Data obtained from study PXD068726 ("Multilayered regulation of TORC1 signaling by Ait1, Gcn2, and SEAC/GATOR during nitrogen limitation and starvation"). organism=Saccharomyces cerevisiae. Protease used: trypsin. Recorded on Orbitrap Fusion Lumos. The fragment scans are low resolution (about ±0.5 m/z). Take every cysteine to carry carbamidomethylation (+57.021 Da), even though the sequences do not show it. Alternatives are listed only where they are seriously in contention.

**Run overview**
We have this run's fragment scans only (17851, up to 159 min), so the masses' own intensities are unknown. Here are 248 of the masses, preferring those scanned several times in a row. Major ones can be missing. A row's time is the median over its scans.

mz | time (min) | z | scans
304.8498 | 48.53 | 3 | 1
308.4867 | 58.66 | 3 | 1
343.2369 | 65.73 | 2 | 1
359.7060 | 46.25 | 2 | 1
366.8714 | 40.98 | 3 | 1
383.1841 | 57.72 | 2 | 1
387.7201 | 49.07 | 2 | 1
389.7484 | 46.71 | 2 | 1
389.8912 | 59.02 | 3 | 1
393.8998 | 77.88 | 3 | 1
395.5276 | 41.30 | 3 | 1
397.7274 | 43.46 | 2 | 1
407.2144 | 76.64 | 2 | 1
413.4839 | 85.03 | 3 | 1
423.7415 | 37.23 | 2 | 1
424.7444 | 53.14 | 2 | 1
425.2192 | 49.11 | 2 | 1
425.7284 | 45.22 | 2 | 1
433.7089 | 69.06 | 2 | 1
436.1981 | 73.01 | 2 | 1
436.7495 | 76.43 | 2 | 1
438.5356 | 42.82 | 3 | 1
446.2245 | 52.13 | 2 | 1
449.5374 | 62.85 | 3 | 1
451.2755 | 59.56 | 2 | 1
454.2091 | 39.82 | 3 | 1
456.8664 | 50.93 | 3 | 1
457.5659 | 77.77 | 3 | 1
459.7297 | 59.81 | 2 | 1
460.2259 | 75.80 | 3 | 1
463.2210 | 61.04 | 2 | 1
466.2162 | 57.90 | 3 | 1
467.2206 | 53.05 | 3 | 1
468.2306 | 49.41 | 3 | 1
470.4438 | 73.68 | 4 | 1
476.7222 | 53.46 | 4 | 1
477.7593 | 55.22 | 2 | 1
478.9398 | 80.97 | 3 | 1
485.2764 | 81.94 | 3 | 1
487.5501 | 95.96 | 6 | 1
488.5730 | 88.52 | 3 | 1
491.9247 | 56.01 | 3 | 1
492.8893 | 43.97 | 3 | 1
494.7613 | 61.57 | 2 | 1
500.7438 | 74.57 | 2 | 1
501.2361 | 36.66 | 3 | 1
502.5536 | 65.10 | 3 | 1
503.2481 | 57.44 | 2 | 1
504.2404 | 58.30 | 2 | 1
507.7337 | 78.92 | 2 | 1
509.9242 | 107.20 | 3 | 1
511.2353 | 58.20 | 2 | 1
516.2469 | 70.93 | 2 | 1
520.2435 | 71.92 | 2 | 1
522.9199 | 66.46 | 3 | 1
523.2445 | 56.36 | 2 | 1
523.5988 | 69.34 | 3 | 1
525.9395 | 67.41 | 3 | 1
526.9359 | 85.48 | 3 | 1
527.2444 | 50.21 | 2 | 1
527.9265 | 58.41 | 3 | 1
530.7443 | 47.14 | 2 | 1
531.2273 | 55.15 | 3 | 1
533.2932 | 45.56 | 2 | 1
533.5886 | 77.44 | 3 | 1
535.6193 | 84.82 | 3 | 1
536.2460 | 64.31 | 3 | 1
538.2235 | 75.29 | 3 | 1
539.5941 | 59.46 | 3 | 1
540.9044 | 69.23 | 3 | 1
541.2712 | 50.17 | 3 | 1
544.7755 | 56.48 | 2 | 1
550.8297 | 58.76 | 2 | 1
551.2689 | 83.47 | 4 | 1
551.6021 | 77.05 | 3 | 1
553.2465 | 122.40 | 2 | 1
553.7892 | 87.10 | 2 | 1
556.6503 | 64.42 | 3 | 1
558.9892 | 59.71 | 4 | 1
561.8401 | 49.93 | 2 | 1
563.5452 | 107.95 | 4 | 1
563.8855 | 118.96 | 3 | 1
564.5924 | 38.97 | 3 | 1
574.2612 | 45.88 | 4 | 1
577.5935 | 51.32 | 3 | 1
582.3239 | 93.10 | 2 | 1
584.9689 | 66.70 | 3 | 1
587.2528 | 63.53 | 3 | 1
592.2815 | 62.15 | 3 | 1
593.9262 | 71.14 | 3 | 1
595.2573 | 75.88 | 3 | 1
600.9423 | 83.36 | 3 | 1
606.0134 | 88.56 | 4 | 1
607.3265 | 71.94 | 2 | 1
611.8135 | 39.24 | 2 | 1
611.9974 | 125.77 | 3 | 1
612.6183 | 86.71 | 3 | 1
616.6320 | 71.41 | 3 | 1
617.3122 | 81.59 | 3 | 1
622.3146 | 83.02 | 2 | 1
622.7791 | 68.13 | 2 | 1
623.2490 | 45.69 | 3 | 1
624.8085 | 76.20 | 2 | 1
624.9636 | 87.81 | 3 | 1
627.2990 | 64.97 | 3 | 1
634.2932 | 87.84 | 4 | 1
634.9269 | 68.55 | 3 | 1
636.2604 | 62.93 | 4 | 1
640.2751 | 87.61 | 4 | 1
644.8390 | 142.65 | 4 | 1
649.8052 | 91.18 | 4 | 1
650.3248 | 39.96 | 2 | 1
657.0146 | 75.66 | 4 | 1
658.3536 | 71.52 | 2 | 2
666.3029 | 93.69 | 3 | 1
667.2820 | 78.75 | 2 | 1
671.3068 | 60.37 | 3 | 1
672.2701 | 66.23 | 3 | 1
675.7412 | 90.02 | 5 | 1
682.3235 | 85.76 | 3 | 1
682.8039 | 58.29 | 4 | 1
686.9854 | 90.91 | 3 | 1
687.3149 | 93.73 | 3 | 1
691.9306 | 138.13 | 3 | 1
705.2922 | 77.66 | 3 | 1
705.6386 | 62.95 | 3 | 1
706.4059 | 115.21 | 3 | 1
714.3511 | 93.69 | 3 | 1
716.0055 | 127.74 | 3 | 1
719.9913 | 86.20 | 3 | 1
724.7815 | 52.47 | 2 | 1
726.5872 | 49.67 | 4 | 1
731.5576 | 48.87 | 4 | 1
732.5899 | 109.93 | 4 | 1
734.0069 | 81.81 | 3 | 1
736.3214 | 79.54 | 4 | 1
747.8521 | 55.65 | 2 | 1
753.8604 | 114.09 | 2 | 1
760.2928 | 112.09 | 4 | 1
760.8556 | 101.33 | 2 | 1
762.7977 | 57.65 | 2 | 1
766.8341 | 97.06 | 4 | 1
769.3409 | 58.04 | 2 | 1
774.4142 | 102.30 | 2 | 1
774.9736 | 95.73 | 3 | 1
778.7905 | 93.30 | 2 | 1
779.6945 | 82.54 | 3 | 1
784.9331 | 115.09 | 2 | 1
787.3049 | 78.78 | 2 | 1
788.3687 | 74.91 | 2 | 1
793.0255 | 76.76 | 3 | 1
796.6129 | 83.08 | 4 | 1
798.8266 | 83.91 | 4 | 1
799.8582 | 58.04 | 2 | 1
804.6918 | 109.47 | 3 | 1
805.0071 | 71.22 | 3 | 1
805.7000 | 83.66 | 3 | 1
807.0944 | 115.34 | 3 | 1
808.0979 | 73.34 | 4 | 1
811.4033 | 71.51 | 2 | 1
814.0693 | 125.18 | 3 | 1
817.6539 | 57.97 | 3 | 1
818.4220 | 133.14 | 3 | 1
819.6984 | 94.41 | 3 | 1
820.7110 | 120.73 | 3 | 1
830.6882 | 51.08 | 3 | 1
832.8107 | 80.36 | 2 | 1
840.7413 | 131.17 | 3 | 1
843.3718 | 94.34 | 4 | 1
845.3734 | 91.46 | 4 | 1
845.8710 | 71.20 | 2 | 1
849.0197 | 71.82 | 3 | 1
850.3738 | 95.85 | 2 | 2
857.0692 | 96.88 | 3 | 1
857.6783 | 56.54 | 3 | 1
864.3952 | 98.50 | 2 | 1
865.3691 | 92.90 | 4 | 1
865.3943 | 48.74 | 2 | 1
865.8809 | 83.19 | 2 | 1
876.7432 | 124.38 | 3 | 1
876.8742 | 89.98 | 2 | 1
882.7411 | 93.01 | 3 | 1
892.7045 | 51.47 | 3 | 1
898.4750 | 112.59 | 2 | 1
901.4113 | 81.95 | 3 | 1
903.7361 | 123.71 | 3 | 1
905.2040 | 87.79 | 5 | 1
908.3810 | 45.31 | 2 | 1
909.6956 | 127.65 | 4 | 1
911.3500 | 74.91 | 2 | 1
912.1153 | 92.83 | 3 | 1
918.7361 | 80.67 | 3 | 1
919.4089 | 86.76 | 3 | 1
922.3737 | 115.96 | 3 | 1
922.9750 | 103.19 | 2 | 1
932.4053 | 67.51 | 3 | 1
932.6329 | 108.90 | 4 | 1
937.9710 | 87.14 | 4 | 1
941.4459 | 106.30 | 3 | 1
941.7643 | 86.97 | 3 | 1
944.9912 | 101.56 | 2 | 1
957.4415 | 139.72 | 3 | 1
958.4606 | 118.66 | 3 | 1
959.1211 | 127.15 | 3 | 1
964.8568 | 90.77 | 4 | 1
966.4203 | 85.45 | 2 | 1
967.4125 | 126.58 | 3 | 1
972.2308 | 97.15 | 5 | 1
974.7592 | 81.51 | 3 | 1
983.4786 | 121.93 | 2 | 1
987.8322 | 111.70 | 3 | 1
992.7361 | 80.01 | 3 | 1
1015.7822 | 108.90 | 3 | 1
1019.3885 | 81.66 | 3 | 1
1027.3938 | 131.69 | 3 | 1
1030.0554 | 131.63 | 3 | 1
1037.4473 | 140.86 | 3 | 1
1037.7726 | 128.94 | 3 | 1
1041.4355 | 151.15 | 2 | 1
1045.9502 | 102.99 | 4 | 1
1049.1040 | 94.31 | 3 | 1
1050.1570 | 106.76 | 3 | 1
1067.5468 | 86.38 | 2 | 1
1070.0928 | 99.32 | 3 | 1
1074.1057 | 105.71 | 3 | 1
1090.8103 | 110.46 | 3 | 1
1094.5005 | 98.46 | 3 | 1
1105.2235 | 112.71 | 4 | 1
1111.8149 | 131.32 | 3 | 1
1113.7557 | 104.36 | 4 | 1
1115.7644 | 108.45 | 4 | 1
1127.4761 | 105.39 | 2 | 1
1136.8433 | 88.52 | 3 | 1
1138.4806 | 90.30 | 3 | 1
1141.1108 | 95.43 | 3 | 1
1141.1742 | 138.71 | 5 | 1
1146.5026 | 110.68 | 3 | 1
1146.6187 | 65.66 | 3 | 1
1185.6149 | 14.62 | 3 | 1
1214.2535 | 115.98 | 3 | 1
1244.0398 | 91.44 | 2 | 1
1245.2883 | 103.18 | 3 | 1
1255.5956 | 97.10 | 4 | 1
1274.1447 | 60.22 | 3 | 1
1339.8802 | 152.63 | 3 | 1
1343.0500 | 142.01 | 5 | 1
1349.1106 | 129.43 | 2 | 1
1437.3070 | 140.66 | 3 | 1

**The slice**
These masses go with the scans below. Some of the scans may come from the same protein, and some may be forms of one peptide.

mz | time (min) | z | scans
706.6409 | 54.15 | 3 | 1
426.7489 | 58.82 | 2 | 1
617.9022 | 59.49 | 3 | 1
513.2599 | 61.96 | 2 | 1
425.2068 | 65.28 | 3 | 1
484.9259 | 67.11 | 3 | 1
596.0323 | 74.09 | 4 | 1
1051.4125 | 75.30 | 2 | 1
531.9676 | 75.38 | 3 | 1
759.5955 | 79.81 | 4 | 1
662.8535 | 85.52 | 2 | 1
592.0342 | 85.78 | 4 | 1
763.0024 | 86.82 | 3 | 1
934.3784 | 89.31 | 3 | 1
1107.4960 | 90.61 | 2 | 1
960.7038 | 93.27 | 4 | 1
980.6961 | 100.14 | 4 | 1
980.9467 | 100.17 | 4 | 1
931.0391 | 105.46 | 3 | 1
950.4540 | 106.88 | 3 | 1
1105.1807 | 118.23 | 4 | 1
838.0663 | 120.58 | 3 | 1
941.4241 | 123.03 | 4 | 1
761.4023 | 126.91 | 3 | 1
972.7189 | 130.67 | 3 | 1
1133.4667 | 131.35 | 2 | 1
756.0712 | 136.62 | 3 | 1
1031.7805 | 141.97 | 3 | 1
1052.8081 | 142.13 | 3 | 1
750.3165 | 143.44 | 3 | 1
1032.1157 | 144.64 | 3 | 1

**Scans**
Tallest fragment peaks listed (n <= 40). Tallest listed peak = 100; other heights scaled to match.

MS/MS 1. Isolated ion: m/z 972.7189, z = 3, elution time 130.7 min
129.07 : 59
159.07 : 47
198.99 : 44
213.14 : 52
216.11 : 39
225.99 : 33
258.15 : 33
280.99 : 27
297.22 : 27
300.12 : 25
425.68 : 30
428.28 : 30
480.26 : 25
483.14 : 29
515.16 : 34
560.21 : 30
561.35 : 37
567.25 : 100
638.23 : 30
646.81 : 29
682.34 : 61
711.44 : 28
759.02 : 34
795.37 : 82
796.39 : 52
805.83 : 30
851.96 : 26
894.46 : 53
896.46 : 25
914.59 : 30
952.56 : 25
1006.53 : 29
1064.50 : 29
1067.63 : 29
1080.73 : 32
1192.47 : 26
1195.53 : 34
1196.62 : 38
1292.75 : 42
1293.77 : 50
Best hit: TNEDDS[+79.9663]ENLS[+79.9663]DDEPDWVIDTYRK (0.90)
Protein: ATP-dependent DNA helicase CHL1 (CHL1, P22516)
Fragment matches: {"567.25": "y4", "795.37": "y6", "682.34": "y5", "129.07": "y1-H2O", "894.46": "y7", "796.39": "y6 M+1", "159.07": "immonium W", "1292.75": "y10", "216.11": "b2", "1195.53": "y9", "1080.73": "y8", "646.81": "y10++", "711.44": "y11++"}

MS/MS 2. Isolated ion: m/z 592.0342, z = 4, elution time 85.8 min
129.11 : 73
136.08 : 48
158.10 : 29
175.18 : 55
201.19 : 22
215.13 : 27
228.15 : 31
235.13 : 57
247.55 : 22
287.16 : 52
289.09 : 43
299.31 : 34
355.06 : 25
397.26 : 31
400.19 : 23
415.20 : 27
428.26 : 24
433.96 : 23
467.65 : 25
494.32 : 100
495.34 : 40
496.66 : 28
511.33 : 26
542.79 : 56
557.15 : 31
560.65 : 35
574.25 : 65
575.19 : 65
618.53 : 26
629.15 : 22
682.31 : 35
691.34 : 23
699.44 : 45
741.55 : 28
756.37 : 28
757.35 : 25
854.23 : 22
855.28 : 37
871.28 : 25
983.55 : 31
Best hit: VKS[+79.9663]MVDDIYNHETASTPHIK (0.95)
Protein: Uncharacterized protein YGR237C (YGR237C, P50089)
Fragment matches: {"494.32": "y4", "129.11": "y1-H2O", "574.25": "b10-H3PO4++", "542.79": "y14+++", "136.08": "immonium Y", "699.44": "y12++", "495.34": "y4 M+1", "855.28": "b7", "560.65": "y10++", "682.31": "y6", "983.55": "y9", "228.15": "b2", "397.26": "y3", "756.37": "b12++ or y13++", "871.28": "y15++", "428.26": "b4-H3PO4 or b7++", "247.55": "y4++"}

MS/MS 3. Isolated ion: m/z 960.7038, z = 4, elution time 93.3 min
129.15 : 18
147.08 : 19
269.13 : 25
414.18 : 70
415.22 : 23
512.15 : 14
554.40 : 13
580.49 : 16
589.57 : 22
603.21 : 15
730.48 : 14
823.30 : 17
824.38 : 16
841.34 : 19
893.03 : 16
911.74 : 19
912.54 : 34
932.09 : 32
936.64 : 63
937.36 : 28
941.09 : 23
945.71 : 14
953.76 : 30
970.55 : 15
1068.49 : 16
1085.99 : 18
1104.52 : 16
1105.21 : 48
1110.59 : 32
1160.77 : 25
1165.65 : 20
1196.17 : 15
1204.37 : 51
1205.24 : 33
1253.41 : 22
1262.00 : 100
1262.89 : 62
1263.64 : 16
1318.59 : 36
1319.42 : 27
Best hit: SRST[+79.9663]PSSGNNHIDSLSVDRENGVNATQINEELYR (0.45); alternatively SRS[+79.9663]TPSSGNNHIDSLSVDRENGVNATQINEELYR (0.25); alternatively S[+79.9663]RSTPSSGNNHIDSLSVDRENGVNATQINEELYR (0.15)
Protein: Myosin-2 (MYO2, P19524)
Fragment matches, taking the likeliest candidate: {"1262.00": "y22++", "414.18": "b4-H3PO4", "1204.37": "y21++", "1318.59": "b12", "1110.59": "b20++ or y30+++", "953.76": "y16++", "937.36": "b9-NH3", "1319.42": "b12 M+1", "1160.77": "y20++", "415.22": "b4-H3PO4 M+1", "1165.65": "y9", "823.30": "y6 or b8-NH3", "1068.49": "b10", "1104.52": "y19++ or y30-H2O+++", "580.49": "y4", "970.55": "b10-H3PO4", "603.21": "b11++", "1196.17": "b22++", "512.15": "b4", "554.40": "b11-H3PO4++"}

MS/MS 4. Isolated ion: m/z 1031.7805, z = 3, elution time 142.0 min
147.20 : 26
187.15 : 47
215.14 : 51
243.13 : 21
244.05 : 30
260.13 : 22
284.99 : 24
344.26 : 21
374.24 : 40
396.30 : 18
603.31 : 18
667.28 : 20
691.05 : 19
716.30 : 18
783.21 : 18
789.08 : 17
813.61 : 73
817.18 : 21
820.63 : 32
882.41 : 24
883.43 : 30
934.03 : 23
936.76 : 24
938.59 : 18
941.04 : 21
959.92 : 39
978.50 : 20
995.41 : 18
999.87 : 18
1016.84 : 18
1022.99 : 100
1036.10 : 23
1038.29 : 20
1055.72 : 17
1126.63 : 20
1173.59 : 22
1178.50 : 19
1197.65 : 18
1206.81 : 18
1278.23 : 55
Best hit: DVMGGGASNFNNM[+15.9949]MLENSDLS[+79.9663]PNDLNLK (0.85)
Protein: Myosin-2 (MYO2, P19524)
Fragment matches: {"813.61": "y7", "215.14": "b2", "187.15": "a2", "374.24": "y3", "147.20": "y1", "882.41": "y8-H3PO4", "260.13": "y2", "243.13": "y2-NH3", "1197.65": "y11-H3PO4 or b23-H3PO4++", "716.30": "y6", "995.41": "y9-H3PO4"}

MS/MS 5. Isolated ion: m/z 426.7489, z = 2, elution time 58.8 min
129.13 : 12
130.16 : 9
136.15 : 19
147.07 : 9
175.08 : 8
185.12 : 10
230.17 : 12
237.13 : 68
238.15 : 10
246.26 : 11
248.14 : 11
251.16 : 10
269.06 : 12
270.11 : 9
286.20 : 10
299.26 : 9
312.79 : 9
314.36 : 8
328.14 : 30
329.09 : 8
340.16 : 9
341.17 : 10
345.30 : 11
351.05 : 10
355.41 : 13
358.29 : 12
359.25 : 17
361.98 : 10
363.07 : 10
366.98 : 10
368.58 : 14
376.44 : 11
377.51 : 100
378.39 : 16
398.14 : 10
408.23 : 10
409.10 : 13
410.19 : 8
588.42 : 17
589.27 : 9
Best hit: TYLVQTK (0.85)
Protein: Threonine--tRNA ligase, cytoplasmic (THS1, P04801)
Fragment matches: {"237.13": "a2", "136.15": "immonium Y", "359.25": "y3-NH3", "588.42": "y5", "358.29": "y3-H2O", "129.13": "y1-H2O", "376.44": "y3 or y6++", "248.14": "y2", "147.07": "y1"}

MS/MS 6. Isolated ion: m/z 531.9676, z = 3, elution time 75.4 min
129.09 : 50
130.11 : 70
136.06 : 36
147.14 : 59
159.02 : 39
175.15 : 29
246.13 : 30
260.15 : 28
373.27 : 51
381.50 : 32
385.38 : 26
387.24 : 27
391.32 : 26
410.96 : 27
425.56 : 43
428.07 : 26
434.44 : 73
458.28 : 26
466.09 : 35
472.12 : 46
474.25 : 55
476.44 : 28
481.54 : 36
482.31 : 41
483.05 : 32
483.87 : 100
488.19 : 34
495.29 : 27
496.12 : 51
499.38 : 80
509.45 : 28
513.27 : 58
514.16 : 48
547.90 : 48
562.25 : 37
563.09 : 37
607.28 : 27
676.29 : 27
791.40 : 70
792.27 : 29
Best hit: LRKDSNT[+79.9663]NIVLLK (0.80); alternatively LRKDS[+79.9663]NTNIVLLK (0.20)
Protein: Mannosyl phosphorylinositol ceramide synthase SUR1 (SUR1, P33300)
Fragment matches, taking the likeliest candidate: {"499.38": "parent-H3PO4+++", "147.14": "y1", "513.27": "b4", "373.27": "y3", "129.09": "y1-H2O", "472.12": "y4", "562.25": "b9++ or b10-H3PO4++", "260.15": "y2", "495.29": "b4-H2O"}

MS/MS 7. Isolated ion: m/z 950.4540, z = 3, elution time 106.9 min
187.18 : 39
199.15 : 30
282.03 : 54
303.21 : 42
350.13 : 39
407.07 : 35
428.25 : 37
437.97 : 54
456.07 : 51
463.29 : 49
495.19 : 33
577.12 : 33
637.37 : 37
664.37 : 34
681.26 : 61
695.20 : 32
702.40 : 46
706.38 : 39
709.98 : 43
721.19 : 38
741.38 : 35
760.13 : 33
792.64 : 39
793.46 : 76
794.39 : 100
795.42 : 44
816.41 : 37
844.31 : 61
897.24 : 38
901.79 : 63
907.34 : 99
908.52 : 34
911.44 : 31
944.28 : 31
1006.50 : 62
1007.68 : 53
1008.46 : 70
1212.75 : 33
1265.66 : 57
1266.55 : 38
Best hit: SGHSSPGAIIVSS[+79.9663]PNLGTVNTSEDSLDK (0.70); alternatively SGHSSPGAIIVS[+79.9663]SPNLGTVNTSEDSLDK (0.15)
Protein: DNA repair protein XRS2 (XRS2, P33301)
Fragment matches, taking the likeliest candidate: {"794.39": "b9", "907.34": "b10", "793.46": "y7", "1008.46": "y9", "1006.50": "b11", "681.26": "b8", "1265.66": "y12", "282.03": "b3", "456.07": "b5", "706.38": "y6", "1266.55": "y12 M+1", "908.52": "b10 M+1", "577.12": "y5"}

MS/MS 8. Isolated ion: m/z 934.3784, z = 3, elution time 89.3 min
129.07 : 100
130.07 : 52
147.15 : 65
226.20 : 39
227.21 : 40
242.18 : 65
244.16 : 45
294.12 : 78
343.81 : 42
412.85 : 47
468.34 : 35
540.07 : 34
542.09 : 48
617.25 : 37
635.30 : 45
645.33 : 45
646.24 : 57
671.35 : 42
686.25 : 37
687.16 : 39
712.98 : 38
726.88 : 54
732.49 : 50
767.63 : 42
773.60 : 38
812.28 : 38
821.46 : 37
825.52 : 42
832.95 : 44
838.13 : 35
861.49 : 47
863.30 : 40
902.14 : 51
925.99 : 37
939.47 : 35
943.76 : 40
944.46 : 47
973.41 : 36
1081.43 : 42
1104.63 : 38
Best hit: SRGS[+79.9663]FGASNNGDGDDDDDDGPKFTFK (0.50); alternatively SRGSFGAS[+79.9663]NNGDGDDDDDDGPKFTFK (0.25); alternatively S[+79.9663]RGSFGASNNGDGDDDDDDGPKFTFK (0.15)
Protein: DNA repair protein XRS2 (XRS2, P33301)
Fragment matches, taking the likeliest candidate: {"129.07": "y1-H2O", "294.12": "y2", "147.15": "y1", "902.14": "parent-H3PO4+++", "542.09": "y4", "944.46": "b9", "645.33": "b7-H3PO4", "244.16": "b2", "1081.43": "b22-H3PO4++", "767.63": "y6", "825.52": "b17-H3PO4++", "687.16": "y19+++", "468.34": "b4", "939.47": "y8"}

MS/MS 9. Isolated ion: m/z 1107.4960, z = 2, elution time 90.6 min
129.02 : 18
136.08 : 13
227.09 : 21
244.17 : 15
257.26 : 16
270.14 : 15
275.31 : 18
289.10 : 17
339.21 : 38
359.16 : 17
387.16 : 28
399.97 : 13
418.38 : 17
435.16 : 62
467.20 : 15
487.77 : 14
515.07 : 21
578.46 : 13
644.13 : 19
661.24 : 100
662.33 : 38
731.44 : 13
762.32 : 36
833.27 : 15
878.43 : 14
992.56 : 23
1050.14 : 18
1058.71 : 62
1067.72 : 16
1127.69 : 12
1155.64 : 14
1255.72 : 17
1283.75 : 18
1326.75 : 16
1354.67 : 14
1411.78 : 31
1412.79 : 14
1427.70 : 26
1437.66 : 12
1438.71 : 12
Best hit: RIS[+79.9663]QTYFNYQATPECQK (0.90); alternatively RISQT[+79.9663]YFNYQATPECQK (0.05)
Protein: Vacuolar cation-chloride cotransporter 1 (VHC1, P38329)
Fragment matches, taking the likeliest candidate: {"661.24": "y5", "1058.71": "parent-H3PO4++", "435.16": "y3", "662.33": "y5 M+1", "339.21": "b3-H3PO4", "762.32": "y6", "992.56": "b8-H3PO4", "129.02": "y1-H2O or a1", "275.31": "y2", "270.14": "b2", "467.20": "b4-H3PO4", "833.27": "y7", "1354.67": "b11-H3PO4", "1155.64": "b9-H3PO4", "878.43": "b7-H3PO4", "578.46": "b9-H3PO4++", "136.08": "immonium Y", "731.44": "b6-H3PO4"}

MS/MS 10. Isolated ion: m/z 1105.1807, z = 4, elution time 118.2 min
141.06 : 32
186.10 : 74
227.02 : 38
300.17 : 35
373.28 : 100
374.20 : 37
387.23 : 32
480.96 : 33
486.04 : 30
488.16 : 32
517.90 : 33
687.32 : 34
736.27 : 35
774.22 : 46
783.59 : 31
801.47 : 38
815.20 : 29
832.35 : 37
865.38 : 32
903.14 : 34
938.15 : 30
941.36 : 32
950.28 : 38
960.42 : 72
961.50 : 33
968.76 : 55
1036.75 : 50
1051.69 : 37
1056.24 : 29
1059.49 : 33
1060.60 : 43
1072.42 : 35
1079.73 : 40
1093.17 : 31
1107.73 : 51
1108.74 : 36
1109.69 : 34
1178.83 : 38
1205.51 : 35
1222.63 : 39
Best hit: ANEDIDADMES[+79.9663]EARDREQS[+79.9663]EEEEDIEDFGESEANPEK (0.90)
Protein: ISWI one complex protein 4 (IOC4, Q04213)
Fragment matches: {"373.28": "y3", "186.10": "b2", "960.42": "y9", "1107.73": "y10", "774.22": "y7", "1222.63": "y11", "1108.74": "y10 M+1", "687.32": "y6", "961.50": "y9 M+1", "480.96": "y9++"}

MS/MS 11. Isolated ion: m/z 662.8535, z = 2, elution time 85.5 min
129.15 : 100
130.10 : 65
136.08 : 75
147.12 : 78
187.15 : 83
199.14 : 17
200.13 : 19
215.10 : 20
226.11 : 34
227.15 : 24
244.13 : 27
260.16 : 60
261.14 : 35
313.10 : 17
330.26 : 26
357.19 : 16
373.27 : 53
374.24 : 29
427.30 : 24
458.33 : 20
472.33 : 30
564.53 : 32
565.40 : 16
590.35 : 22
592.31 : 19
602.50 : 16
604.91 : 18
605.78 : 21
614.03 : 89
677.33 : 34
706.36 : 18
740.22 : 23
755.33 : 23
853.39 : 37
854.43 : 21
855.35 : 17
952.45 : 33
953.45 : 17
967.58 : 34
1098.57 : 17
Best hit: KDS[+79.9663]NTNIVLLK (0.80); alternatively KDSNT[+79.9663]NIVLLK (0.20)
Protein: Mannosyl phosphorylinositol ceramide synthase SUR1 (SUR1, P33300)
Fragment matches, taking the likeliest candidate: {"129.15": "y1-H2O", "614.03": "parent-H3PO4++", "147.12": "y1", "260.16": "y2", "373.27": "y3", "853.39": "b7", "226.11": "b2-H2O", "967.58": "b9-H3PO4", "952.45": "b8", "472.33": "y4", "244.13": "b2", "427.30": "b7++ or b4-H3PO4", "740.22": "b6", "755.33": "b7-H3PO4", "953.45": "b8 M+1", "313.10": "b3-H3PO4", "1098.57": "y10-H3PO4"}

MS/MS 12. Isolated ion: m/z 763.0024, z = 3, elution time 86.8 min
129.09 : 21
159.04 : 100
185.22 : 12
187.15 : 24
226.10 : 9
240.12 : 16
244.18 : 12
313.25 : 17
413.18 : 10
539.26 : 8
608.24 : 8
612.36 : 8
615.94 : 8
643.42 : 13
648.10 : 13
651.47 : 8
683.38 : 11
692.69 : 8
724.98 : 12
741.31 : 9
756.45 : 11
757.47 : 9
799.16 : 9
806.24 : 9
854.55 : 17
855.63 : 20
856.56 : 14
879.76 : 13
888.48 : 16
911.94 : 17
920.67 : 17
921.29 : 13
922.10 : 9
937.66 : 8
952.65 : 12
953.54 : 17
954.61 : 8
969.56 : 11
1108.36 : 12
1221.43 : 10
Best hit: EKCDDDDDDLIVISDKS[+79.9663]PK (0.98)
Protein: Telomere length regulation protein ELG1 (ELG1, Q12050)
Fragment matches: {"129.09": "y1-H2O", "313.25": "y3-H3PO4", "953.54": "y8", "854.55": "y7", "240.12": "b2-H2O", "643.42": "y6-H3PO4", "648.10": "y11++ or b5", "1108.36": "b9", "244.18": "y2", "756.45": "y7-H3PO4", "1221.43": "b10", "741.31": "y6", "226.10": "y2-H2O", "954.61": "y8 M+1", "539.26": "y4"}

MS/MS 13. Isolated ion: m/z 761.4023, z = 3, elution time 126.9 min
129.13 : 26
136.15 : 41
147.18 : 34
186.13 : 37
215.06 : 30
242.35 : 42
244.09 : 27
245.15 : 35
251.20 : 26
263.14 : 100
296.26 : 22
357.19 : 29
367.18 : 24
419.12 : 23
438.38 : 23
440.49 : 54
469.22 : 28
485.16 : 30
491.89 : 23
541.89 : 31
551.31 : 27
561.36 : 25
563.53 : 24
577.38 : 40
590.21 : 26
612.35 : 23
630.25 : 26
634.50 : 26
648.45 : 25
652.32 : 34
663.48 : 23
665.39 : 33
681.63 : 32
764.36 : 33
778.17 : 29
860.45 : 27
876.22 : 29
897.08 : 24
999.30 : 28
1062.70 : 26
Best hit: LQTAM[+15.9949]SLGTVTTSVLPQT[+79.9663]PLK (0.90)
Protein: Myosin-2 (MYO2, P19524)
Fragment matches: {"440.49": "y4-H3PO4", "242.35": "b2", "147.18": "y1", "665.39": "y6-H3PO4", "357.19": "y3", "551.31": "b11-H2O++", "1062.70": "y9", "129.13": "y1-H2O", "630.25": "b6-H2O", "561.36": "b5", "648.45": "b6"}

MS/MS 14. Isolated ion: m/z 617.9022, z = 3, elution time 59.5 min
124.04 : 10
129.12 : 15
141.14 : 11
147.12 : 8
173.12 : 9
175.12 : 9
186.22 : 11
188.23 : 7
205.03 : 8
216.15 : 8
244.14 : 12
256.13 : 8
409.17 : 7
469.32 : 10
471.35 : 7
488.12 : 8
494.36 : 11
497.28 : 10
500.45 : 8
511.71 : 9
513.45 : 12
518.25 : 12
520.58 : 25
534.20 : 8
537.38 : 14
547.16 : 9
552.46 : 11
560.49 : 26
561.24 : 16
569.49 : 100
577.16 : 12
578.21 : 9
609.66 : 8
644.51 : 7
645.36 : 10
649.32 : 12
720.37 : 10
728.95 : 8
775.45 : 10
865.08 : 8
Best hit: GM[+15.9949]GWESDS[+79.9663]EQDSKGDK (0.70); alternatively GM[+15.9949]GWES[+79.9663]DSEQDSKGDK (0.15)
Protein: Pre-mRNA-splicing factor SPP2 (SPP2, Q02521)
Fragment matches, taking the likeliest candidate: {"569.49": "b15+++", "129.12": "y1-H2O", "537.38": "y9++", "649.32": "y6", "244.14": "y2-H2O or b3-H2O", "577.16": "b5", "775.45": "y14-H3PO4++", "147.12": "y1", "534.20": "y5", "205.03": "b2", "488.12": "y9-H3PO4++"}

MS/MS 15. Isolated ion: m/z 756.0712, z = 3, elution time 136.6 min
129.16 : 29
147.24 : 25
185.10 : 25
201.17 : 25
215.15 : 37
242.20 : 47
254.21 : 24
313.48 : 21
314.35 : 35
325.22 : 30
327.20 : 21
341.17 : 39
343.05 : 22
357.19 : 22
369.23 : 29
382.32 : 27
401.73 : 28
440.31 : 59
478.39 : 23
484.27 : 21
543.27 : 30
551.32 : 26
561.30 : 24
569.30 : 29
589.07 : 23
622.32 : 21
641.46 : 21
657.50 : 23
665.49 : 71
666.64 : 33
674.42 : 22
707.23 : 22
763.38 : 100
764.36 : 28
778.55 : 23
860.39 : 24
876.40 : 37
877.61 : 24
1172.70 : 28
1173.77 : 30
Against scan 13, this peptide measures about 15.99 Da lighter. The peaks in common include scan 13's b2, y1 and y3.
Best hit: LQTAMSLGTVTTSVLPQT[+79.9663]PLK (0.90)
Protein: Myosin-2 (MYO2, P19524)
Fragment matches: {"763.38": "y6", "665.49": "y6-H3PO4", "440.31": "y4-H3PO4", "242.20": "b2", "876.40": "y7", "666.64": "y6-H3PO4 M+1", "325.22": "b3-H2O", "543.27": "b11-H2O++", "129.16": "y1-H2O", "764.36": "y6 M+1", "401.73": "b8++", "382.32": "y6++", "147.24": "y1", "778.55": "y7-H3PO4", "343.05": "b3", "357.19": "y3"}

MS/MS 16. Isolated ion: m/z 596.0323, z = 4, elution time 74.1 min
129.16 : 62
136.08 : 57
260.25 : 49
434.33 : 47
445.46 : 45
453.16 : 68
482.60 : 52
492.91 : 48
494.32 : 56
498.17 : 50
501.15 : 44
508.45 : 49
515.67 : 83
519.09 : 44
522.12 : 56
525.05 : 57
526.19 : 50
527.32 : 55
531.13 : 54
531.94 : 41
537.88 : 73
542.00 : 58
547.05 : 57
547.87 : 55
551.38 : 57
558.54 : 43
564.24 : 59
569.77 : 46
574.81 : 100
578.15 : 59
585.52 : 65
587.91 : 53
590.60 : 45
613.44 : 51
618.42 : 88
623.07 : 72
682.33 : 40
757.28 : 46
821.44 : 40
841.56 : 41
Best hit: VKSM[+15.9949]VDDIY[+79.9663]NHETASTPHIK (0.30); alternatively VKS[+79.9663]M[+15.9949]VDDIYNHETASTPHIK (0.30); alternatively VKSM[+15.9949]VDDIYNHET[+79.9663]ASTPHIK (0.15); alternatively VKSM[+15.9949]VDDIYNHETAST[+79.9663]PHIK (0.10)
Protein: Uncharacterized protein YGR237C (YGR237C, P50089)
Fragment matches, taking the likeliest candidate: {"494.32": "y4", "531.13": "y13+++", "260.25": "y2", "682.33": "y6"}

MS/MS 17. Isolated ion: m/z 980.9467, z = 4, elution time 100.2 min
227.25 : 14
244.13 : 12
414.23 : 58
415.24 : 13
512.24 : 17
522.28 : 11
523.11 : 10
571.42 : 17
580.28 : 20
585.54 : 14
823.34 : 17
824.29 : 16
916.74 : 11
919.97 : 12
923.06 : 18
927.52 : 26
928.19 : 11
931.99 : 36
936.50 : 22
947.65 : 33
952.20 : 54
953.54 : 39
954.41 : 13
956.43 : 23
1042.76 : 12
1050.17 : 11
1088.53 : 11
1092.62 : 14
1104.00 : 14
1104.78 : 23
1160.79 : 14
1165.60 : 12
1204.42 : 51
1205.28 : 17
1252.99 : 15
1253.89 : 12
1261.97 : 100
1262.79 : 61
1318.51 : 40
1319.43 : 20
Best hit: SRST[+79.9663]PS[+79.9663]SGNNHIDSLSVDRENGVNATQINEELYR as its M+1 isotope (0.25); alternatively SRST[+79.9663]PSS[+79.9663]GNNHIDSLSVDRENGVNATQINEELYR as its M+1 isotope (0.25); alternatively SRS[+79.9663]TPS[+79.9663]SGNNHIDSLSVDRENGVNATQINEELYR as its M+1 isotope (0.15); alternatively SRS[+79.9663]TPSS[+79.9663]GNNHIDSLSVDRENGVNATQINEELYR as its M+1 isotope (0.15)
Protein: Myosin-2 (MYO2, P19524), if the peptide is right
Fragment matches, taking the likeliest candidate: {"1261.97": "y22++", "414.23": "b4-H3PO4", "1204.42": "y21++", "1318.51": "y23++", "953.54": "y16++", "956.43": "parent-H3PO4++++", "936.50": "y7", "580.28": "y4", "512.24": "b4", "823.34": "y6", "1104.00": "y19++", "1160.79": "y20++", "227.25": "b2-NH3", "415.24": "b4-H3PO4 M+1", "1165.60": "y9", "244.13": "b2"}

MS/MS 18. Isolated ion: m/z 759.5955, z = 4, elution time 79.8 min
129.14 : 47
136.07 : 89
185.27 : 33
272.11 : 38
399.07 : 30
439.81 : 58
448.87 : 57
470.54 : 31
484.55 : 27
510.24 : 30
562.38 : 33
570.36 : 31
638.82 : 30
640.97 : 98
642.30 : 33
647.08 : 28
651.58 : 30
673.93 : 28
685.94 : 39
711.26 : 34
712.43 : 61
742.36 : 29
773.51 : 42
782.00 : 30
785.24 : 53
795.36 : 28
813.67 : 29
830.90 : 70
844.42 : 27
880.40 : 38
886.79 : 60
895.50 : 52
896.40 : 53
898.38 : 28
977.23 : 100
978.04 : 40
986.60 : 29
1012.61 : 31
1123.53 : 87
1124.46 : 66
Best hit: KGLAEAAATTAYEDS[+79.9663]ESHPQIEEQSHR (0.60); alternatively KGLAEAAATTAYEDSES[+79.9663]HPQIEEQSHR (0.35)
Protein: Nuclear migration protein NUM1 (NUM1, Q00402)
Fragment matches, taking the likeliest candidate: {"136.07": "immonium Y", "1123.53": "y9", "830.90": "y14-H3PO4++", "1124.46": "y9 M+1", "712.43": "b8", "785.24": "y6", "895.50": "y15-H3PO4++", "773.51": "y13-H3PO4++", "562.38": "y9++", "1012.61": "y17-H3PO4++", "570.36": "b6", "510.24": "y4-NH3", "399.07": "y3", "898.38": "y7", "795.36": "b9-H2O"}

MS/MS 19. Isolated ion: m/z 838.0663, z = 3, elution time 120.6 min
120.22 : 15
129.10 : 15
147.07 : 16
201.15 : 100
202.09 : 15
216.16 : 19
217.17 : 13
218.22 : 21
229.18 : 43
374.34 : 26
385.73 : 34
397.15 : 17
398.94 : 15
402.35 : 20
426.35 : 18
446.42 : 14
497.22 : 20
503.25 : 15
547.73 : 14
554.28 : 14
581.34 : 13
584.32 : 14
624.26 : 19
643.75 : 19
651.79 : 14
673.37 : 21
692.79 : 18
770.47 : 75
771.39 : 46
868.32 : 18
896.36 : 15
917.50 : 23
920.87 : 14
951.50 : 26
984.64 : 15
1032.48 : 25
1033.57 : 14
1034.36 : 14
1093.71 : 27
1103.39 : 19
Best hit: DISES[+79.9663]PERTVSQADFPGLEGVAK (0.70); alternatively DISESPERTVS[+79.9663]QADFPGLEGVAK (0.10); alternatively DISESPERT[+79.9663]VSQADFPGLEGVAK (0.10); alternatively DIS[+79.9663]ESPERTVSQADFPGLEGVAK (0.05)
Protein: Threonine--tRNA ligase, cytoplasmic (THS1, P04801)
Fragment matches, taking the likeliest candidate: {"201.15": "a2", "770.47": "y8", "771.39": "y8 M+1", "229.18": "b2", "385.73": "y8++", "1093.71": "y21-H3PO4++", "374.34": "y4", "1032.48": "y10", "917.50": "y9", "218.22": "y2", "673.37": "y7", "1103.39": "y11", "147.07": "y1", "896.36": "b8-H3PO4", "129.10": "y1-H2O", "120.22": "immonium F", "503.25": "y5", "920.87": "b16++", "1033.57": "y10 M+1"}

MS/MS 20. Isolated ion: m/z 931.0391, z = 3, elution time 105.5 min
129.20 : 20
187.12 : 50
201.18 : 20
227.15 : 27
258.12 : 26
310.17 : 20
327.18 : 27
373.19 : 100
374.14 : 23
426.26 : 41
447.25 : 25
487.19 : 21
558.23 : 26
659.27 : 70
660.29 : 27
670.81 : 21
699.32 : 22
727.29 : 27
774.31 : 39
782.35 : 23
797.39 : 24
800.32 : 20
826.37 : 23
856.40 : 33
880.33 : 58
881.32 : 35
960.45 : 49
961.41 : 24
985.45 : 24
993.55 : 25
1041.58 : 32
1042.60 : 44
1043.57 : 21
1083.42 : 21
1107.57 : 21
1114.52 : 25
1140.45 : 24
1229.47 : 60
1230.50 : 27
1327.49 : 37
Against scan 10, this peptide measures about 1626.60 Da lighter. Recurring here: that scan's y3, y7, y9 and y10.
Best hit: DREQS[+79.9663]EEEEDIEDFGESEANPEK (0.99)
Protein: ISWI one complex protein 4 (IOC4, Q04213)
Fragment matches: {"373.19": "y3", "1229.47": "b10-H3PO4", "187.12": "y3++", "960.45": "y9", "774.31": "y7", "1327.49": "b10", "856.40": "b7-H3PO4", "727.29": "b6-H3PO4", "1230.50": "b10-H3PO4 M+1", "558.23": "y5", "258.12": "y2-H2O", "1114.52": "b9-H3PO4", "961.41": "y9 M+1", "985.45": "b8-H3PO4", "374.14": "y3 M+1", "1107.57": "y10", "1083.42": "b8", "487.19": "y4", "201.18": "b3++"}

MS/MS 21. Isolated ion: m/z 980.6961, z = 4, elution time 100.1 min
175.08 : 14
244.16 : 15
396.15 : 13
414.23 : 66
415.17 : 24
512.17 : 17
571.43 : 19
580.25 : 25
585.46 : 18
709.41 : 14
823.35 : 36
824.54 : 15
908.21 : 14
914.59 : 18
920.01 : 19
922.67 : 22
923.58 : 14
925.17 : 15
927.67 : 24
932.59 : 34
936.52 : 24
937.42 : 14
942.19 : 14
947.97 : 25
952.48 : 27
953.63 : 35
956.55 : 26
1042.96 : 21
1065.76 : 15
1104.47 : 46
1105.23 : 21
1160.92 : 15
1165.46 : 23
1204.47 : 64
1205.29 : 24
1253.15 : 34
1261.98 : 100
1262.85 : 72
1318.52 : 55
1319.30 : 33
Best hit: SRST[+79.9663]PS[+79.9663]SGNNHIDSLSVDRENGVNATQINEELYR (0.25); alternatively SRST[+79.9663]PSS[+79.9663]GNNHIDSLSVDRENGVNATQINEELYR (0.25); alternatively SRS[+79.9663]TPS[+79.9663]SGNNHIDSLSVDRENGVNATQINEELYR (0.15); alternatively SRS[+79.9663]TPSS[+79.9663]GNNHIDSLSVDRENGVNATQINEELYR (0.15)
Protein: Myosin-2 (MYO2, P19524)
Fragment matches, taking the likeliest candidate: {"1261.98": "y22++", "414.23": "b4-H3PO4", "1204.47": "y21++", "1318.52": "y23++", "1104.47": "y19++ or y29+++", "823.35": "y6", "953.63": "y16++", "956.55": "parent-H3PO4++++", "580.25": "y4", "936.52": "y7", "415.17": "b4-H3PO4 M+1", "1165.46": "y9", "920.01": "b8 or b26-H3PO4+++", "512.17": "b4", "1160.92": "y20++", "925.17": "y24+++", "244.16": "b2", "824.54": "y6 M+1", "709.41": "y5", "937.42": "y7 M+1", "175.08": "y1"}

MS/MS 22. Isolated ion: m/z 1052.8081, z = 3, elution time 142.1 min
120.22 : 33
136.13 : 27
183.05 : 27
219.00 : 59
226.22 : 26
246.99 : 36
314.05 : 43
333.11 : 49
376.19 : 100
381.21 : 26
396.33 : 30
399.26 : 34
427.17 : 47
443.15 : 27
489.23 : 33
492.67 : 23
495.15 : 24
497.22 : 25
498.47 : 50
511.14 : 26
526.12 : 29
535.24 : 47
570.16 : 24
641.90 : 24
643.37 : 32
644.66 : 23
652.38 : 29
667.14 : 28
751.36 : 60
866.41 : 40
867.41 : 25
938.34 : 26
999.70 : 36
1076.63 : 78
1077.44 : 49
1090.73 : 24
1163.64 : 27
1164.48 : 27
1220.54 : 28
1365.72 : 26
Best hit: DMELYPSELVLNGQDSSDSPLDTDSDASR (0.90)
Protein: ADP-ribosylation factor GTPase-activating protein GLO3 (GLO3, P38682)
Fragment matches: {"376.19": "b3", "1076.63": "y10", "751.36": "y7", "219.00": "a2", "1077.44": "y10 M+1", "333.11": "y3", "535.24": "y5", "866.41": "y8", "246.99": "b2", "489.23": "b4", "652.38": "b5", "1163.64": "y11", "136.13": "immonium Y", "1365.72": "y13", "867.41": "y8 M+1"}

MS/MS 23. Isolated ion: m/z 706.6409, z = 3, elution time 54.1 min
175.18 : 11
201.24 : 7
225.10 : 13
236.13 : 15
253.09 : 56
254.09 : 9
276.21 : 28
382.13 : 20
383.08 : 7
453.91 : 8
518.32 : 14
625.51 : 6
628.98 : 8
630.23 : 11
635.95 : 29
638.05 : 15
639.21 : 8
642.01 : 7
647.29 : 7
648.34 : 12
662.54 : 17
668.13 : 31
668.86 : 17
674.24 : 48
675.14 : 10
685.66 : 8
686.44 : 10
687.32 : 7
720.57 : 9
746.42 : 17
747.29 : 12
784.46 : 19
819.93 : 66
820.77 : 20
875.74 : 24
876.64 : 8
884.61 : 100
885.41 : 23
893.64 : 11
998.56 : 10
Best hit: DHEAQS[+79.9663]TRDHDVELETR (0.75); alternatively DHEAQST[+79.9663]RDHDVELETR (0.25)
Protein: Probable transporter MCH4 (MCH4, Q08268)
Fragment matches, taking the likeliest candidate: {"884.61": "y15-H3PO4++", "819.93": "y14-H3PO4++", "253.09": "b2", "674.24": "parent-H3PO4+++", "276.21": "y2", "382.13": "b3", "784.46": "y13-H3PO4++", "746.42": "y6", "638.05": "b11-H3PO4++", "518.32": "y4", "225.10": "a2", "175.18": "y1", "630.23": "y5-NH3", "998.56": "y8", "720.57": "y12-H3PO4++", "685.66": "y11++", "647.29": "y5"}

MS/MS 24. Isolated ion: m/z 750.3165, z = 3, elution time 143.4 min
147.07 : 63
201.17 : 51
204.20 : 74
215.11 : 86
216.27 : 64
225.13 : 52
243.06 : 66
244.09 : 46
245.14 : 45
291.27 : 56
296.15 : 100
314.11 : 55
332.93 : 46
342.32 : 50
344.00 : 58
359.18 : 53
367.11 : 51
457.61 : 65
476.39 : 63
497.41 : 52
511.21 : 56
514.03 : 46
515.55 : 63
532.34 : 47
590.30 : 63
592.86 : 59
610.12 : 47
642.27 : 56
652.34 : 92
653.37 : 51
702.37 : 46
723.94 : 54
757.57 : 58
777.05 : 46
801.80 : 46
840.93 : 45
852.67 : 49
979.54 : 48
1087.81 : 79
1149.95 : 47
Best hit: EIAAFPMLEMS[+79.9663]DDENNASGK (0.90)
Protein: ATP-dependent RNA helicase DBP10 (DBP10, Q12389)
Fragment matches: {"215.11": "a2", "204.20": "y2", "243.06": "b2", "147.07": "y1", "476.39": "y5", "590.30": "y6", "291.27": "y3", "314.11": "b3", "532.34": "b5"}

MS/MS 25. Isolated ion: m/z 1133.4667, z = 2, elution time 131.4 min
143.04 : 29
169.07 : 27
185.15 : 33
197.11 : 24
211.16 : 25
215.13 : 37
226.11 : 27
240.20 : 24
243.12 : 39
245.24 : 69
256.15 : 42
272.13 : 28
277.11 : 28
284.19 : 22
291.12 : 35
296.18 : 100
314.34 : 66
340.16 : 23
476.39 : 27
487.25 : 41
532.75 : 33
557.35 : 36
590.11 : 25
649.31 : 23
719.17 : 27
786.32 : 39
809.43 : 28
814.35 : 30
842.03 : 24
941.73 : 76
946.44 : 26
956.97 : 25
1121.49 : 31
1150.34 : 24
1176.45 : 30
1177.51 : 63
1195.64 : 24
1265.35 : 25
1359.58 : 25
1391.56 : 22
Best hit: EIAAFPM[+15.9949]LEMS[+79.9663]DDENNASGK as its M+1 isotope (0.70); alternatively EIAAFPMLEM[+15.9949]S[+79.9663]DDENNASGK as its M+1 isotope (0.15)
Protein: ATP-dependent RNA helicase DBP10 (DBP10, Q12389)
Fragment matches, taking the likeliest candidate: {"296.18": "b3-H2O", "314.34": "b3", "243.12": "b2", "215.13": "a2", "291.12": "y3", "719.17": "y7", "476.39": "y5", "590.11": "y6", "1359.58": "y12-NH3", "1391.56": "y13-H3PO4"}

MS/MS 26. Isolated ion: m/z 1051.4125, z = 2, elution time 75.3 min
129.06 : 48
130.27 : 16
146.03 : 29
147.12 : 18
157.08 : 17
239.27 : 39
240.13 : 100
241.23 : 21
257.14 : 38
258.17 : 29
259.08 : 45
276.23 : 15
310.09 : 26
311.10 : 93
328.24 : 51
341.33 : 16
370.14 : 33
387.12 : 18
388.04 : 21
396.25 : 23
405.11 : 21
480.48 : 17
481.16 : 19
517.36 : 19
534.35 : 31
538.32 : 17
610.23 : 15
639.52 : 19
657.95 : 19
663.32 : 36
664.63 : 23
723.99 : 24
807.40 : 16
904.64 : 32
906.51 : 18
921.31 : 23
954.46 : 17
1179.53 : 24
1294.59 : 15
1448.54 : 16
Best hit: QQAIDAS[+79.9663]EEEEEEEEEK (0.99)
Protein: ISWI one complex protein 4 (IOC4, Q04213)
Fragment matches: {"240.13": "b2-NH3", "311.10": "b3-NH3", "328.24": "b3", "129.06": "y1-H2O", "239.27": "b2-H2O", "257.14": "b2", "663.32": "y5", "534.35": "y4", "310.09": "b3-H2O", "1179.53": "y9", "921.31": "y7", "405.11": "y3", "387.12": "y3-H2O", "954.46": "b9-H3PO4", "538.32": "b5-H2O", "1448.54": "y12-H3PO4", "276.23": "y2", "610.23": "b6-NH3"}

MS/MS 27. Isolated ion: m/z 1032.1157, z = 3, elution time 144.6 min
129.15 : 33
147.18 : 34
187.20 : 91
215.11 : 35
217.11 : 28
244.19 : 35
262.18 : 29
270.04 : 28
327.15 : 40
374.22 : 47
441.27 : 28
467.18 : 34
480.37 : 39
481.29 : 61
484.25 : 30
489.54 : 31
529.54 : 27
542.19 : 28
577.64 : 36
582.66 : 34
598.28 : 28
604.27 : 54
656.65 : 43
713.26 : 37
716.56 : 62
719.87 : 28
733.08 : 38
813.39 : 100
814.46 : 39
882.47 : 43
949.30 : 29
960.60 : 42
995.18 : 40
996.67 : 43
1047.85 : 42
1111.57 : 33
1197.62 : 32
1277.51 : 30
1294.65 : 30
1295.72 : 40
Best hit: DVM[+15.9949]GGGASNFNNMMLENSDLS[+79.9663]PNDLNLK as its M+1 isotope (0.90)
Protein: Myosin-2 (MYO2, P19524)
Fragment matches: {"813.39": "y7", "187.20": "a2", "716.56": "y6", "604.27": "b7", "374.22": "y3", "882.47": "y8-H3PO4", "1295.72": "y11", "814.46": "y7 M+1", "244.19": "y4++", "215.11": "b2", "147.18": "y1", "129.15": "y1-H2O", "1197.62": "y11-H3PO4 or b23-H3PO4++", "1277.51": "y11-H2O"}

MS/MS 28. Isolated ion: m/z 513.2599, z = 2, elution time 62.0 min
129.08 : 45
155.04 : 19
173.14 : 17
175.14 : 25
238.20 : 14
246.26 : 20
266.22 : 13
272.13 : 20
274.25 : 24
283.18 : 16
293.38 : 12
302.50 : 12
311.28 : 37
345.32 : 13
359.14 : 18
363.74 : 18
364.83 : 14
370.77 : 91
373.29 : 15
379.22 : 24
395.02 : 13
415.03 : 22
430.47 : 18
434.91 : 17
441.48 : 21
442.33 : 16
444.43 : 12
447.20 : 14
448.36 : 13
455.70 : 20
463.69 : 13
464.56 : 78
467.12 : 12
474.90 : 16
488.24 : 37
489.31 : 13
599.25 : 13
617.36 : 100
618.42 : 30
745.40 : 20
Best hit: S[+79.9663]LKEEIAR (0.99)
Protein: Myosin-2 (MYO2, P19524)
Fragment matches: {"617.36": "y5", "464.56": "parent-H3PO4++", "311.28": "b3-H3PO4", "488.24": "y4", "618.42": "y5 M+1", "175.14": "y1", "246.26": "y2", "745.40": "y6", "359.14": "y3", "373.29": "y6++", "489.31": "y4 M+1"}

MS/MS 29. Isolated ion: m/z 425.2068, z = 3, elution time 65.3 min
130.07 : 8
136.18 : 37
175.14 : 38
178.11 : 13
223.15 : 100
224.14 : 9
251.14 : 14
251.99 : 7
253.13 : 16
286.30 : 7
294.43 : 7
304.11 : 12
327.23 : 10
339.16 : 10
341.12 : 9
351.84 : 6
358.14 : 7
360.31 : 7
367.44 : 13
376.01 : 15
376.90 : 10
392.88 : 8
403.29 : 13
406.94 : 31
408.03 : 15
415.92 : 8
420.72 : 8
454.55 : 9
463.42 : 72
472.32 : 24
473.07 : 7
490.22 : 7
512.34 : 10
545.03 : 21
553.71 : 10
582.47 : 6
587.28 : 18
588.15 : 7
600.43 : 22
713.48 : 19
Best hit: SYLRS[+79.9663]PSVER (0.95)
Protein: Uncharacterized protein YGR237C (YGR237C, P50089)
Fragment matches: {"223.15": "a2", "463.42": "y8-H3PO4++", "175.14": "y1", "136.18": "immonium Y", "406.94": "y7-H3PO4++", "472.32": "y4-H2O", "545.03": "y9-H3PO4++", "587.28": "y5", "251.14": "b2", "403.29": "y3", "304.11": "y2", "512.34": "y8++", "588.15": "y5 M+1", "490.22": "y4", "294.43": "y5++"}

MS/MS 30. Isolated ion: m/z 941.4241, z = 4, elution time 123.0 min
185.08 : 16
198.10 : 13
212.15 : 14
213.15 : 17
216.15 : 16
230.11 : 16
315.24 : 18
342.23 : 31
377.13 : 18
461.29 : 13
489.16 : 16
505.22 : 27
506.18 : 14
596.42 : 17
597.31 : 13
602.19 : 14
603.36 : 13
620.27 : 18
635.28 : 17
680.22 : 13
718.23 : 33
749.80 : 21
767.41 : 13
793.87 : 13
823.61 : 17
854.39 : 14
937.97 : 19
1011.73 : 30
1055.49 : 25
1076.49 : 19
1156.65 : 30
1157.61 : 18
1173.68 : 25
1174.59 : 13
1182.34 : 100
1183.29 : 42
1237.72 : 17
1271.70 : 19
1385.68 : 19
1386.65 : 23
Best hit: GNNNNSIDDINTQPDEFNDFLNDTSNSFDTTRK (0.90)
Protein: ADP-ribosylation factor GTPase-activating protein GLO3 (GLO3, P38682)
Fragment matches: {"1182.34": "y20++", "1156.65": "y10", "1011.73": "y17++", "505.22": "y4", "1055.49": "y9", "937.97": "y16++", "1385.68": "y12", "1271.70": "y11", "620.27": "y5", "1157.61": "y10 M+1", "823.61": "y14++", "1237.72": "b22-H2O++ or y21-NH3++", "854.39": "y7", "767.41": "y6"}

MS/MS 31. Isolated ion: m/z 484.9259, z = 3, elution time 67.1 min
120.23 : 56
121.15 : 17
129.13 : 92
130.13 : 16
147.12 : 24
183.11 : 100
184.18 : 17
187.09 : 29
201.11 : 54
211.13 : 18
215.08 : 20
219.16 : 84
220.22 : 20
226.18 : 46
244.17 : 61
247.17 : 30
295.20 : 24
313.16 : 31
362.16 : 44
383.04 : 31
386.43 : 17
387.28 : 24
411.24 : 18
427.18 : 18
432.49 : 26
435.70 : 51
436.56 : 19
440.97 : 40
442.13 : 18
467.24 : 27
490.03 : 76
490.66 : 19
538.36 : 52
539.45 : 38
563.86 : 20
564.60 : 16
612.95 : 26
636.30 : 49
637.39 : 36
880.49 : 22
Best hit: EVFVDVKPKS[+79.9663]PK (0.99)
Protein: DNA-directed RNA polymerase III subunit RPC8 (RPC25, P35718)
Fragment matches: {"129.13": "y1-H2O", "490.03": "y8++", "244.17": "y2", "120.23": "immonium F", "201.11": "a2", "538.36": "y5-H3PO4", "636.30": "y5", "226.18": "y2-H2O", "440.97": "y8-H3PO4++", "313.16": "y3-H3PO4", "383.04": "y6++", "432.49": "y7++", "612.95": "y10++", "147.12": "y1", "880.49": "y8-H3PO4", "563.86": "y10-H3PO4++", "211.13": "b2-H2O", "411.24": "y3"}

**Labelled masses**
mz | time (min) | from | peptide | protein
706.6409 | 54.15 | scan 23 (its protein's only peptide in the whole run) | DHEAQS[+79.9663]TRDHDVELETR (site uncertain) | MCH4 (rests on one peptide)
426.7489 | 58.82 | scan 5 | TYLVQTK | THS1
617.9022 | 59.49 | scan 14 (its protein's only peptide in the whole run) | GM[+15.9949]GWESDS[+79.9663]EQDSKGDK (site uncertain) | SPP2 (rests on one peptide)
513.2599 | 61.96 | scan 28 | S[+79.9663]LKEEIAR | MYO2
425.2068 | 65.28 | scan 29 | SYLRS[+79.9663]PSVER | YGR237C
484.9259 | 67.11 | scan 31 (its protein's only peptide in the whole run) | EVFVDVKPKS[+79.9663]PK | RPC25 (rests on one peptide)
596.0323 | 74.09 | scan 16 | VKSM[+15.9949]VDDIY[+79.9663]NHETASTPHIK (site uncertain) | YGR237C
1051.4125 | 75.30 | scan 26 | QQAIDAS[+79.9663]EEEEEEEEEK | IOC4
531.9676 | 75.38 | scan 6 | LRKDSNT[+79.9663]NIVLLK (site uncertain) | SUR1
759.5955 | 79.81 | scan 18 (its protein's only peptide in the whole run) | KGLAEAAATTAYEDS[+79.9663]ESHPQIEEQSHR (site uncertain) | NUM1 (rests on one peptide)
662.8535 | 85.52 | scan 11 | KDS[+79.9663]NTNIVLLK (site uncertain) | SUR1
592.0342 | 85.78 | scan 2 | VKS[+79.9663]MVDDIYNHETASTPHIK | YGR237C
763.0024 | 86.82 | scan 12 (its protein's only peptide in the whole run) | EKCDDDDDDLIVISDKS[+79.9663]PK | ELG1 (rests on one peptide)
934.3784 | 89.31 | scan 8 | SRGS[+79.9663]FGASNNGDGDDDDDDGPKFTFK (site uncertain) | XRS2
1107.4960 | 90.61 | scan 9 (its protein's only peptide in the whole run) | RIS[+79.9663]QTYFNYQATPECQK (site uncertain) | VHC1 (rests on one peptide)
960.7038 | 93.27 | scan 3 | SRST[+79.9663]PSSGNNHIDSLSVDRENGVNATQINEELYR (site uncertain) | MYO2
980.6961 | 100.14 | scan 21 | SRST[+79.9663]PS[+79.9663]SGNNHIDSLSVDRENGVNATQINEELYR (site uncertain) | MYO2
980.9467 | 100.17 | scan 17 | SRST[+79.9663]PS[+79.9663]SGNNHIDSLSVDRENGVNATQINEELYR as its M+1 isotope (only a guess) | MYO2, if the peptide is right
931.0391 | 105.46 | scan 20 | DREQS[+79.9663]EEEEDIEDFGESEANPEK | IOC4
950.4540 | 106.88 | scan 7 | SGHSSPGAIIVSS[+79.9663]PNLGTVNTSEDSLDK (site uncertain) | XRS2
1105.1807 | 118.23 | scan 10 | ANEDIDADMES[+79.9663]EARDREQS[+79.9663]EEEEDIEDFGESEANPEK | IOC4
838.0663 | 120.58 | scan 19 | DISES[+79.9663]PERTVSQADFPGLEGVAK (site uncertain) | THS1
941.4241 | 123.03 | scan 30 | GNNNNSIDDINTQPDEFNDFLNDTSNSFDTTRK | GLO3
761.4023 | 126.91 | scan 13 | LQTAM[+15.9949]SLGTVTTSVLPQT[+79.9663]PLK | MYO2
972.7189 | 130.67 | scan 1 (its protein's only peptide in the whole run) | TNEDDS[+79.9663]ENLS[+79.9663]DDEPDWVIDTYRK | CHL1 (rests on one peptide)
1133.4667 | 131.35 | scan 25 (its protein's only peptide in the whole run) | EIAAFPM[+15.9949]LEMS[+79.9663]DDENNASGK as its M+1 isotope (site uncertain) | DBP10 (rests on one peptide)
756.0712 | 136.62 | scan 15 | LQTAMSLGTVTTSVLPQT[+79.9663]PLK | MYO2
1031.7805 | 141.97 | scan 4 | DVMGGGASNFNNM[+15.9949]MLENSDLS[+79.9663]PNDLNLK | MYO2
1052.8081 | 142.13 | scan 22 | DMELYPSELVLNGQDSSDSPLDTDSDASR | GLO3
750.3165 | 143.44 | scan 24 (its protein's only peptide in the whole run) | EIAAFPMLEMS[+79.9663]DDENNASGK | DBP10 (rests on one peptide)
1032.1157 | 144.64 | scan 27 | DVM[+15.9949]GGGASNFNNMMLENSDLS[+79.9663]PNDLNLK as its M+1 isotope | MYO2

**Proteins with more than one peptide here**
- Scans 2, 16 and 29: 2 peptides of Uncharacterized protein YGR237C (YGR237C, P50089). These scans cover residues 113-122 and 665-684 of its 785 residues.
- Scans 3, 4, 13, 15, 21, 27 and 28: 4 peptides of Myosin-2 (MYO2, P19524). These scans cover residues 1072-1162 of its 1574 residues. Scan 17 may belong here too.
- Scans 5 and 19: 2 peptides of Threonine--tRNA ligase, cytoplasmic (THS1, P04801). These scans cover residues 191-213 and 243-249 of its 734 residues.
- Scans 6 and 11: 2 peptides of Mannosyl phosphorylinositol ceramide synthase SUR1 (SUR1, P33300). These scans cover residues 345-357 of its 382 residues.
- Scans 7 and 8: 2 peptides of DNA repair protein XRS2 (XRS2, P33301). These scans cover residues 433-460 and 825-850 of its 854 residues.
- Scans 10, 20 and 26: 3 peptides of ISWI one complex protein 4 (IOC4, Q04213). These scans cover residues 55-91 and 236-252 of its 475 residues.
- Scans 22 and 30: 2 peptides of ADP-ribosylation factor GTPase-activating protein GLO3 (GLO3, P38682). These scans cover residues 135-163 and 301-333 of its 493 residues.